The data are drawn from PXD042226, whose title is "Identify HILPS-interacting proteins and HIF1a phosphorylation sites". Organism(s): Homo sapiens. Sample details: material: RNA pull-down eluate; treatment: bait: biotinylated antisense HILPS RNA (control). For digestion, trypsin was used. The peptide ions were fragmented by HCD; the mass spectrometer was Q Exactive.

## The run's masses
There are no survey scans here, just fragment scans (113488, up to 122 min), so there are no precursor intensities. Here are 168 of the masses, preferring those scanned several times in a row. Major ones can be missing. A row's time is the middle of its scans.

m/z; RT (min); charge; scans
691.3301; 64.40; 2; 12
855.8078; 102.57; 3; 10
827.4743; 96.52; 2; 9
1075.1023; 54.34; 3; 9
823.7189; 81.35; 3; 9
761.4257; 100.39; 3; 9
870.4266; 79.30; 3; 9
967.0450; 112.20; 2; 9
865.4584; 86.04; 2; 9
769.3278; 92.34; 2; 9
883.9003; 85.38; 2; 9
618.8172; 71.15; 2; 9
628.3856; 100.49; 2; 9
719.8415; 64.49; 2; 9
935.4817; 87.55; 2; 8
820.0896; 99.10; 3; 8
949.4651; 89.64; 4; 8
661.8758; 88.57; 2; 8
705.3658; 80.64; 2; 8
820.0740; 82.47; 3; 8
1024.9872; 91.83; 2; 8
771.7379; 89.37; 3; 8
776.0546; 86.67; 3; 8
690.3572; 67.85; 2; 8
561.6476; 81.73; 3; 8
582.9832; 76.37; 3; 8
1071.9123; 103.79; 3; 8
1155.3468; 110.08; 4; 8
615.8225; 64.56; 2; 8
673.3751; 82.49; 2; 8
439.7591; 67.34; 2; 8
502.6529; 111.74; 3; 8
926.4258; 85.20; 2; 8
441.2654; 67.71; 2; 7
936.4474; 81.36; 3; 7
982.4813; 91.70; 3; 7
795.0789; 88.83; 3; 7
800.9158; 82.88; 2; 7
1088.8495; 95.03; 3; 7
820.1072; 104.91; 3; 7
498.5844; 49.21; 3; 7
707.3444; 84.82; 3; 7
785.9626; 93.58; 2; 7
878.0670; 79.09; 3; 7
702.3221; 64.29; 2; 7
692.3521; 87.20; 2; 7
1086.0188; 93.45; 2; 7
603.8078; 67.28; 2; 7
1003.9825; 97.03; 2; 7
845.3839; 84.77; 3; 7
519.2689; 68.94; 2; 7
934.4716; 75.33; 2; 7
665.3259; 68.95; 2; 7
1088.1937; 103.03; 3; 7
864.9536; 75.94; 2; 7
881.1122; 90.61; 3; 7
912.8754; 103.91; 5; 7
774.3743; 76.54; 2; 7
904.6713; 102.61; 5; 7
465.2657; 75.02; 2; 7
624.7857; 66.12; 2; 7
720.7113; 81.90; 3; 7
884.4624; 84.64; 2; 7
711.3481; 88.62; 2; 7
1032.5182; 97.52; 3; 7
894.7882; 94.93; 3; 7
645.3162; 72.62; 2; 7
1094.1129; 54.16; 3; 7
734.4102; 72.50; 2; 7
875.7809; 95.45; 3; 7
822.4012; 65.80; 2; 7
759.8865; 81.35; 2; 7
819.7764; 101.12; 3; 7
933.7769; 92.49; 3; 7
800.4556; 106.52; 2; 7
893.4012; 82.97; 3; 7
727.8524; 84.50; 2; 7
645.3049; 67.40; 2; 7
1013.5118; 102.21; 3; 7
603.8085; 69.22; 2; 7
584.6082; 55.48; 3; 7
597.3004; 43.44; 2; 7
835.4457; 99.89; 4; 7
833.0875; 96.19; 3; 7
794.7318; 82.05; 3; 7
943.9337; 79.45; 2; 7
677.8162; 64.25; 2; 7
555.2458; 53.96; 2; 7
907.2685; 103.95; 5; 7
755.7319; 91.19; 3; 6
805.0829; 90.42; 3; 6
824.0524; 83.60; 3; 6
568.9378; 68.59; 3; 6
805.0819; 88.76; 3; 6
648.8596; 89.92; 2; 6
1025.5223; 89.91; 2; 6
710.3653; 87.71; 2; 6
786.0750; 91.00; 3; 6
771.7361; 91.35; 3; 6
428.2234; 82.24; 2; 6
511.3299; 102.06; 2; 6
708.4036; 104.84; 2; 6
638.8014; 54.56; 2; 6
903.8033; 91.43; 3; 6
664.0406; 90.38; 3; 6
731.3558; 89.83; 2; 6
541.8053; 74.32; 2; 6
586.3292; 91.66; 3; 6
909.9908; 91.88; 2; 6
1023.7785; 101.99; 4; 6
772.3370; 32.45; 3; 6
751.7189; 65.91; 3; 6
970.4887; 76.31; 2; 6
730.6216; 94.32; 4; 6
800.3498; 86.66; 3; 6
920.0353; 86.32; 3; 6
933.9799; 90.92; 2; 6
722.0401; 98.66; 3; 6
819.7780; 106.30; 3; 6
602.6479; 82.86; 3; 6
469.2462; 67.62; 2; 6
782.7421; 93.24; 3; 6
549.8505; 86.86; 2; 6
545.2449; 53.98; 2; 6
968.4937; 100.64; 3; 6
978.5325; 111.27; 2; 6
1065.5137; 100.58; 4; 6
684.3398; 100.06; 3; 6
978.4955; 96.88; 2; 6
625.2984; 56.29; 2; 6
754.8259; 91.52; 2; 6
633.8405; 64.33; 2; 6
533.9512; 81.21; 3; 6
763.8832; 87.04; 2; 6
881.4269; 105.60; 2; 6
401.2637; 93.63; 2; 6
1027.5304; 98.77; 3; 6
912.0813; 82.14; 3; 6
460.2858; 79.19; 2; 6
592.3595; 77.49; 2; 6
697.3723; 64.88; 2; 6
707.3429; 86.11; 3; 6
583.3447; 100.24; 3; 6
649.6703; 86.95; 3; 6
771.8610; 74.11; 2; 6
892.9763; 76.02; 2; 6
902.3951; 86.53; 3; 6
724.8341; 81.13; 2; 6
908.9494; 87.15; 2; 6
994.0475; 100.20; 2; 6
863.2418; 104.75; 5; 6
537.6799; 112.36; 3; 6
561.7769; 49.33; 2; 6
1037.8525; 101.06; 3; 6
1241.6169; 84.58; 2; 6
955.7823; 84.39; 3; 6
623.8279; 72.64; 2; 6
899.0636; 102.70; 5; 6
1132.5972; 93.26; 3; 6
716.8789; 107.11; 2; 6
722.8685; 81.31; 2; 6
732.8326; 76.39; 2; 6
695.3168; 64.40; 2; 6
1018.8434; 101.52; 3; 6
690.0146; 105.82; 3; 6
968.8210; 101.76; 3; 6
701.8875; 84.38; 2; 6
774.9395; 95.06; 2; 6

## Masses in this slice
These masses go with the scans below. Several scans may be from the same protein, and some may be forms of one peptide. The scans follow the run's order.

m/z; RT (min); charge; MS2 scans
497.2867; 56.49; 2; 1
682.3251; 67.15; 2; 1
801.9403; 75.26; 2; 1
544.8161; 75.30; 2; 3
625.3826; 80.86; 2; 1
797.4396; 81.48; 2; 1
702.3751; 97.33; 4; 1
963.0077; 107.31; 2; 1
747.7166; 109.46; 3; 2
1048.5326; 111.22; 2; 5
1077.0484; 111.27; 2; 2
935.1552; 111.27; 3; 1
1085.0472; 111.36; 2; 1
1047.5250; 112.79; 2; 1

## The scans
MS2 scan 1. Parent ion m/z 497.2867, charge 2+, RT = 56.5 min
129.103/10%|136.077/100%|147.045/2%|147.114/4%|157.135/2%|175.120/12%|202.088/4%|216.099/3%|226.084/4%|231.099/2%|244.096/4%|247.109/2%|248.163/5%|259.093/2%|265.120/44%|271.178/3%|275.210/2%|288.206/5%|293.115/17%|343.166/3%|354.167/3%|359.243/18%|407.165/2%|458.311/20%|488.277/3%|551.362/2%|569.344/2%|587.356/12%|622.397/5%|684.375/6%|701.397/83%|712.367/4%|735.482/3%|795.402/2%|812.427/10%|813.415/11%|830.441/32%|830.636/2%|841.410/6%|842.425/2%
Putative peptide: EELAYLKK
Estimated confidence: 98%
Alternative assignments: none
Explained peaks: {"imm(Y)": 136.077, "b7-17": 830.441, "y1-18": 129.103, "y5": 622.397, "y1": 147.114, "y6": 735.482, "b3-18": 354.167, "a2": 231.099, "y2": 275.210, "y4": 551.362, "b2": 259.093}
Apparently also in the isolation window: YENEVALR [z=2] - y1 175.120, y2 288.206, b2 293.115, y3 359.243, y4 458.311, y5 587.356, y6 701.397

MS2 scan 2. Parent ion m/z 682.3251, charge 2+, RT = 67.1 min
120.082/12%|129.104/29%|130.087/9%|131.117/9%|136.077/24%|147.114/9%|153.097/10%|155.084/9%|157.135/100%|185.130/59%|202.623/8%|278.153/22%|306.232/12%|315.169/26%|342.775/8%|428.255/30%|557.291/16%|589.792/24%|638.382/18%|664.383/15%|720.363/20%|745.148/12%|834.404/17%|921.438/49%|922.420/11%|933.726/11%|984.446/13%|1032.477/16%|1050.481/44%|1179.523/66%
Putative peptide: ALEESNYELE(-18.01)GK
Estimated confidence: 85%
Alternative assignments: something unlisted 15%
Explained peaks: {"a2": 157.135, "y10": 1179.523, "b2": 185.130, "y8": 921.438, "y9": 1050.481, "y4": 428.255, "y1-18": 129.104, "y3": 315.169, "imm(Y)": 136.077, "y6": 720.363, "y7": 834.404, "y9-18": 1032.477, "y5": 557.291, "y1": 147.114, "y1-17": 130.087}

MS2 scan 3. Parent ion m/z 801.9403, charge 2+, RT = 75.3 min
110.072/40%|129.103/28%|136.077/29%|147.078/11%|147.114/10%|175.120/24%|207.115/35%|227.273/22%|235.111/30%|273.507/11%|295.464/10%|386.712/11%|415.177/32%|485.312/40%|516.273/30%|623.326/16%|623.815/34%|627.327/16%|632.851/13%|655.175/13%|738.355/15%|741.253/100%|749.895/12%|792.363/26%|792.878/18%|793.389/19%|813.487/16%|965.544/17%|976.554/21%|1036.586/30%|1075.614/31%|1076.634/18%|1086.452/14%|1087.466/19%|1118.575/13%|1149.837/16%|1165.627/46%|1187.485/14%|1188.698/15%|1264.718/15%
Putative peptide: YNHLVYSQIPAAVK
Estimated confidence: 90%
Alternative assignments: none
Explained peaks: {"y5": 485.312, "imm(H)": 110.072, "b3": 415.177, "y10": 1075.614, "imm(Y)": 136.077, "y1-18": 129.103, "y9": 976.554, "y8": 813.487, "b5": 627.327, "y11": 1188.698, "b9": 1118.575, "y1": 147.114}

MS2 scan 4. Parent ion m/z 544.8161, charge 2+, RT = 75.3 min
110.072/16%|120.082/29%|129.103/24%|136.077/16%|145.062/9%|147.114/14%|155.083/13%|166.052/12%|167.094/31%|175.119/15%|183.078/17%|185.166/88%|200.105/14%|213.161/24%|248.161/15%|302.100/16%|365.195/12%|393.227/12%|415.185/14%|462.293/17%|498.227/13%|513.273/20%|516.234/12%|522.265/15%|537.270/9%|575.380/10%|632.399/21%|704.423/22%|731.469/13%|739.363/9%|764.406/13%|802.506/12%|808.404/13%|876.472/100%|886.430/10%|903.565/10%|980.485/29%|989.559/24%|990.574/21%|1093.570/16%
Putative peptide: VLD(+57.02)ELTLTK
Estimated confidence: 85%
Alternative assignments: something unlisted 15%
Explained peaks: {"y7": 876.472, "a2": 185.166, "y8": 989.559, "y1-18": 129.103, "b2": 213.161, "y6": 704.423, "y4": 462.293, "y2": 248.161, "int. LD(+57.02)E": 415.185, "y1": 147.114, "int. D(+57.02)ELT": 516.234, "y5": 575.380}

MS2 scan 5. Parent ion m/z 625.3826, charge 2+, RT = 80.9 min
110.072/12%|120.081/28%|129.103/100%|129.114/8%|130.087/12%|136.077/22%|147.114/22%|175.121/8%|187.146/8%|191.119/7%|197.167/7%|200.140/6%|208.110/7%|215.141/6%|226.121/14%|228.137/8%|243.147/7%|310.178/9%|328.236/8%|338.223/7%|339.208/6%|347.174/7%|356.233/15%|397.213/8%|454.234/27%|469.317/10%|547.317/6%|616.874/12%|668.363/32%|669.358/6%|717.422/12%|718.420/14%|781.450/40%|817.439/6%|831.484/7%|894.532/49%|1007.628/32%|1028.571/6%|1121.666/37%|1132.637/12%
Putative peptide: KNILLTIGSYK
Estimated confidence: 99%
Alternative assignments: none
Explained peaks: {"y1-18": 129.103, "y8": 894.532, "y7": 781.450, "y10": 1121.666, "y6": 668.363, "y9": 1007.628, "y4": 454.234, "imm(Y)": 136.077, "y1": 147.114, "b3": 356.233, "b2-17": 226.121, "y1-17": 130.087, "parent-17^2": 616.874, "b4": 469.317, "y2": 310.178, "y3": 397.213, "int. LT-28": 187.146, "int. NI": 228.137, "a3": 328.236, "b2": 243.147, "b3-18": 338.223, "int. NI-28": 200.140, "int. LT": 215.141, "b3-17": 339.208}

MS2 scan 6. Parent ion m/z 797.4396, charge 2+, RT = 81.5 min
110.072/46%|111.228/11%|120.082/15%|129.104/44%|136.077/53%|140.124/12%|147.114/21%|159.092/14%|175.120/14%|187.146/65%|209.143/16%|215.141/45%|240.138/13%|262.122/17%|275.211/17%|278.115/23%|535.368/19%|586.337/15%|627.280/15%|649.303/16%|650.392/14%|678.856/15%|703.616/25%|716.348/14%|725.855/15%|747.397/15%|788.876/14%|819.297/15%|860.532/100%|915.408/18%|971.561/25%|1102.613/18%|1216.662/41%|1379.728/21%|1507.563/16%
Putative peptide: TLYNNQPIDFLKK
Estimated confidence: 99%
Alternative assignments: none
Explained peaks: {"y7": 860.532, "a2": 187.146, "imm(Y)": 136.077, "b2": 215.141, "y1-18": 129.104, "y10": 1216.662, "y8-17": 971.561, "int. YN": 278.115, "y1": 147.114, "y11": 1379.728, "y4": 535.368, "y9": 1102.613, "y2": 275.211, "imm(F)": 120.082, "y5": 650.392, "b6-18": 716.348}

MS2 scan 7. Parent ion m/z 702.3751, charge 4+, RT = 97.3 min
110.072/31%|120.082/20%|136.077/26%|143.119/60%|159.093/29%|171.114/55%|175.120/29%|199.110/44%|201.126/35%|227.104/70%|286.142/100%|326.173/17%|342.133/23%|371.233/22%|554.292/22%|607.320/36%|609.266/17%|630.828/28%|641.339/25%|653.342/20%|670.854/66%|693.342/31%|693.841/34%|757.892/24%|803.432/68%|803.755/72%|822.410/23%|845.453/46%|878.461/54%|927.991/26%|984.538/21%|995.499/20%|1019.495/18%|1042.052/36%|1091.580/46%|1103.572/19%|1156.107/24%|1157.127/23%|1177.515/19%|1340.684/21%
Putative peptide: GLDIPEVDLVIQSSPPKDVESYIHR
Estimated confidence: 99%
Alternative assignments: none
Explained peaks: {"b3": 286.142, "int. PE": 227.104, "y21^3": 803.432, "y11^2": 670.854, "a2": 143.119, "b2": 171.114, "y15^2": 878.461, "y19^2": 1091.580, "int. PE-28": 199.110, "b6-18": 607.320, "y18^2": 1042.052, "imm(H)": 110.072, "y1": 175.120, "y16^2": 927.991, "imm(Y)": 136.077, "y20^2": 1156.107, "y13^2": 757.892, "y17^2": 984.538, "int. DIP": 326.173}

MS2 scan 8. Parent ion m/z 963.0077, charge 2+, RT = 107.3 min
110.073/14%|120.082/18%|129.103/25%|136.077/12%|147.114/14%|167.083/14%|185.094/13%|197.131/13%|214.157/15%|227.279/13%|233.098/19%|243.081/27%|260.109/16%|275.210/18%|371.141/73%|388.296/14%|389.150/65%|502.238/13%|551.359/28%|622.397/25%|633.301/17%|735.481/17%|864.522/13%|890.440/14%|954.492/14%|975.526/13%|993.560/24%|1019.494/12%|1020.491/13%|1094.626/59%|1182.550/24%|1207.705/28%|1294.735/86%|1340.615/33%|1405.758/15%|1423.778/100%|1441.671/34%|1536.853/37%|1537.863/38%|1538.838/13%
Relative to scan 1, this peptide measures about 931.44 Da heavier. Recurring here: scan 1's y1, y2, y4, y5 and y6.
Putative peptide: EMQIESLTEELAYLKK
Estimated confidence: 99%
Alternative assignments: none
Explained peaks: {"y12": 1423.778, "y11": 1294.735, "b3-18": 371.141, "b3": 389.150, "y9": 1094.626, "y13 13C": 1537.863, "y13": 1536.853, "y4": 551.359, "y10": 1207.705, "b2-18": 243.081, "y5": 622.397, "y1-18": 129.103, "y8": 993.560, "a2": 233.098, "y2": 275.210, "y6": 735.481, "int. MQ": 260.109, "y12-18": 1405.758, "y1": 147.114, "y3": 388.296, "parent-17^2": 954.492, "b4": 502.238, "y7": 864.522, "imm(Y)": 136.077}

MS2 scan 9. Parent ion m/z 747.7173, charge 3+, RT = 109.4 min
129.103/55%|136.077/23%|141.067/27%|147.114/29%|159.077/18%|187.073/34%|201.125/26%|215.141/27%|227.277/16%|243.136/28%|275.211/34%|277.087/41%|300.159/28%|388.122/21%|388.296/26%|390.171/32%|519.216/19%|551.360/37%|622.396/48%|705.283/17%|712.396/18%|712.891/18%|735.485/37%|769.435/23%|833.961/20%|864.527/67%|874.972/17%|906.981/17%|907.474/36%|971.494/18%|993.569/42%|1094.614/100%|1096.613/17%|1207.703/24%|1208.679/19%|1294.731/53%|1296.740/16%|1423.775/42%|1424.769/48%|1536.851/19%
Against scan 8, the neutral mass is about 316.13 Da heavier. Recurring here: scan 8's y6, y7, y8, y9, y10, y11, y12 and y13. Moved by the same mass: scan 8's b3 to 705.283 (b6 here).
Putative peptide: ADLEM(+15.99)Q(+0.98)IESLTEELAYLKK
Estimated confidence: 95%
Alternative assignments: none
Explained peaks: {"y9": 1094.614, "y7": 864.527, "y1-18": 129.103, "y11": 1294.731, "y5": 622.396, "y12 13C": 1424.769, "y8": 993.569, "y12": 1423.775, "int. EM(+15.99)": 277.087, "y6": 735.485, "y4": 551.360, "b2": 187.073, "y2": 275.211, "int. LEM(+15.99)": 390.171, "y1": 147.114, "int. LE": 243.136, "b3": 300.159, "int. LT": 215.141, "y3": 388.296, "int. SL": 201.125, "y10": 1207.703, "imm(Y)": 136.077, "y13": 1536.851, "int. LEM(+15.99)Q(+0.98)": 519.216, "y16^2": 971.494, "y12^2 13C": 712.891, "a2": 159.077, "y12^2": 712.396, "y15^2": 906.981, "y15-64^2": 874.972, "b6": 705.283}

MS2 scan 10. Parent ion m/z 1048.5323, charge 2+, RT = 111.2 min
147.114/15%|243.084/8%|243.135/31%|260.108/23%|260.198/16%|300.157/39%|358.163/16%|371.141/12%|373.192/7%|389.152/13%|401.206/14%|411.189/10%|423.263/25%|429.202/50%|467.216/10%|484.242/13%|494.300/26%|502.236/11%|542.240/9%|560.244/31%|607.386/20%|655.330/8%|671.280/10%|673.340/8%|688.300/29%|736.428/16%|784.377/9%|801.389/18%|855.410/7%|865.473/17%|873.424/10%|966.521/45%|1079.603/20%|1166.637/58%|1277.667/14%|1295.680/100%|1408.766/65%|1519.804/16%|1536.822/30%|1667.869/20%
Putative peptide: ADLEMQIESLTEELAYLK
Estimated confidence: 99%
Alternative assignments: none
Explained peaks: {"y11": 1295.680, "y12": 1408.766, "y10": 1166.637, "b4": 429.202, "y8": 966.521, "b3": 300.157, "int. LE": 243.135, "b5": 560.244, "y13": 1536.822, "b6": 688.300, "y4": 494.300, "y3": 423.263, "int. MQ": 260.108, "y5": 607.386, "y14": 1667.869, "y9": 1079.603, "b7": 801.389, "y7": 865.473, "y13-17": 1519.804, "y2": 260.198, "int. DLE": 358.163, "y6": 736.428, "y1": 147.114, "y11-18": 1277.667, "a4": 401.206, "int. EMQ": 389.152, "int. EMQ-18": 371.141, "int. LEMQ": 502.236, "b4-18": 411.189, "b6-17": 671.280, "int. MQI": 373.192}

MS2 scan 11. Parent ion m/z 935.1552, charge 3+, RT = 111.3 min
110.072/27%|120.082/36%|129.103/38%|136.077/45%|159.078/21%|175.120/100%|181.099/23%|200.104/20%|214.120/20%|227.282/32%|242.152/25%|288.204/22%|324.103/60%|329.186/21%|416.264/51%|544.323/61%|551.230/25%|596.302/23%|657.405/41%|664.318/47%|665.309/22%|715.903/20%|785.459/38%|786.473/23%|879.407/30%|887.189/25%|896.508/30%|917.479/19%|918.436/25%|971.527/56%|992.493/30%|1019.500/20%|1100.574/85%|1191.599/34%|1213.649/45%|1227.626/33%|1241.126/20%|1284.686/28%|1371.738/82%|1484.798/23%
Putative peptide: YC(+57.02)VQLSQIQAQISALEE(+57.02)QLQQIR
Estimated confidence: 90%
Alternative assignments: none
Explained peaks: {"y1": 175.120, "y8": 1100.574, "y11": 1371.738, "y4": 544.323, "b2": 324.103, "y7": 971.527, "y3": 416.264, "b5": 664.318, "y9": 1213.649, "imm(Y)": 136.077, "y5": 657.405, "y6": 785.459, "b10": 1191.599, "b7": 879.407, "b8": 992.493, "y10": 1284.686, "b4": 551.230, "int. QL": 242.152, "y12": 1484.798, "y2": 288.204, "int. SA": 159.078, "int. QLS": 329.186, "int. QA": 200.104}

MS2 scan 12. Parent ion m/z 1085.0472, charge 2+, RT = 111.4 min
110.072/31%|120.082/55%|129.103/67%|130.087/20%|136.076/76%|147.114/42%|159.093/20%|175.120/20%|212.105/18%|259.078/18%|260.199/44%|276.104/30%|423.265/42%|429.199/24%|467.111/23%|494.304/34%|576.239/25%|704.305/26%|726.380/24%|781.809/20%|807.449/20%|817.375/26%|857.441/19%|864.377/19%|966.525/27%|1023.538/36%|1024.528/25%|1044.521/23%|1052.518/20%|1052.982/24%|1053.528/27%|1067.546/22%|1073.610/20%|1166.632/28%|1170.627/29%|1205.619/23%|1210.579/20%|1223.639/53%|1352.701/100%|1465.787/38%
Relative to scan 10, this peptide measures about 73.03 Da heavier. The peaks in common include scan 10's b4, y1, y2, y3, y4, y8 and y10.
Putative peptide: ADLEM(+15.99)QIE(+57.02)SLTEELAYLK
Estimated confidence: 60%
Alternative assignments: ADLEM(+15.99)QIESLTEE(+57.02)LAYLK 5%; ADLEM(+15.99)QIESLTE(+57.02)ELAYLK 5%; something unlisted 30%
Explained peaks (first sequence): {"y11": 1352.701, "imm(Y)": 136.076, "y1-18": 129.103, "y2": 260.199, "y1": 147.114, "y3": 423.265, "y12": 1465.787, "y4": 494.304, "int. M(+15.99)Q": 276.104, "y10": 1166.632, "y8": 966.525, "b6": 704.305, "b7": 817.375, "b5": 576.239, "b4": 429.199, "y1-17": 130.087}

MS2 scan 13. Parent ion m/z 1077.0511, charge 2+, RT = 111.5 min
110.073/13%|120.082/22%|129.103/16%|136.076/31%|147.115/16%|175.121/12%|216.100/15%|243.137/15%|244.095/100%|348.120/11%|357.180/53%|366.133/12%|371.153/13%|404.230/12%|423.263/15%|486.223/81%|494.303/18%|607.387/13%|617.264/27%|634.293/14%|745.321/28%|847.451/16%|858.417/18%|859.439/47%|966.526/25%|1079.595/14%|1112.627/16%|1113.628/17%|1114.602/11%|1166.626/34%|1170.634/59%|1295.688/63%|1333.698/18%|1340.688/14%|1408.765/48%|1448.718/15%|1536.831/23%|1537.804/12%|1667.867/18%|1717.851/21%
Putative peptide: (+57.02)-ADLEMQIESLTEELAYLK
Estimated confidence: 35%
Alternative assignments: AD(+57.02)LEMQIESLTEELAYLK 5%; something unlisted 60%
Explained peaks (first sequence): {"b2": 244.095, "b4": 486.223, "y11": 1295.688, "b3": 357.180, "y12": 1408.765, "y10": 1166.626, "imm(Y)": 136.076, "b6": 745.321, "b5": 617.264, "y8": 966.526, "y13": 1536.831, "y4": 494.303, "y14": 1667.867, "b7": 858.417, "y1-18": 129.103, "y7-18": 847.451, "y1": 147.115, "y3": 423.263, "a2": 216.100, "int. LE": 243.137, "y9": 1079.595, "y5": 607.387}

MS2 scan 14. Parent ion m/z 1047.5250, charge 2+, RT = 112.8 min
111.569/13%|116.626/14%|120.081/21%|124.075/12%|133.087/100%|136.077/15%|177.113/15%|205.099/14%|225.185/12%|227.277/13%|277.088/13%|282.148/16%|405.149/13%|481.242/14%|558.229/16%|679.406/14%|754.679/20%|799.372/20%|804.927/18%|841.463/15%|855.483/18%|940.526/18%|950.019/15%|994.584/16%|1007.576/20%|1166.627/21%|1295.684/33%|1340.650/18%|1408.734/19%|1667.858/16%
Putative peptide: AD(-18.01)LEM(+15.99)QIESLTEELAYLK
Estimated confidence: 35%
Alternative assignments: something unlisted 65%
Explained peaks: {"y11": 1295.684, "y10": 1166.627, "b7": 799.372, "b3": 282.148, "b5": 558.229, "imm(Y)": 136.077, "int. EM(+15.99)Q": 405.149}

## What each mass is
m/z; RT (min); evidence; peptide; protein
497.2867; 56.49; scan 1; EELAYLKK; KRT10 (or a close relative), a contaminant
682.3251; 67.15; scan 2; ALEESNYELE(-18.01)GK; KRT10 (or a close relative), a contaminant
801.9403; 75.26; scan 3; YNHLVYSQIPAAVK; UBR5
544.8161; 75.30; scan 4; VLD(+57.02)ELTLTK; KRT10 (or a close relative), a contaminant
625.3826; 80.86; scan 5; KNILLTIGSYK; CAD
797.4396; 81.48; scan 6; TLYNNQPIDFLKK; BLMH
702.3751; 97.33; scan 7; GLDIPEVDLVIQSSPPKDVESYIHR; DDX21
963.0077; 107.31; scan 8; EMQIESLTEELAYLKK; KRT10 (or a close relative), a contaminant
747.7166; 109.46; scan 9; ADLEM(+15.99)Q(+0.98)IESLTEELAYLKK; KRT10 (or a close relative), a contaminant
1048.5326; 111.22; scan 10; ADLEMQIESLTEELAYLK; KRT10 (or a close relative), a contaminant
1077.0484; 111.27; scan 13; (+57.02)-ADLEMQIESLTEELAYLK (only a guess); KRT10 (or a close relative), a contaminant, if the peptide is right
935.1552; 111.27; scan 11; YC(+57.02)VQLSQIQAQISALEE(+57.02)QLQQIR; KRT10 (or a close relative), a contaminant
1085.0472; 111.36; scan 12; ADLEM(+15.99)QIE(+57.02)SLTEELAYLK (uncertain); KRT10 (or a close relative), a contaminant, if the peptide is right
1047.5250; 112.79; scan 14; AD(-18.01)LEM(+15.99)QIESLTEELAYLK (only a guess); KRT10 (or a close relative), a contaminant, if the peptide is right

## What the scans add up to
- Scans 1, 2, 4, 8, 9, 10 and 11: 7 peptides of Keratin, type I cytoskeletal 10 (KRT10, P13645), a common contaminant. These scans cover residues 166-177, 258-285 and 400-422 of its 584 residues. 1 of the peptides could also come from a close relative. Scans 12, 13 and 14 may belong here too.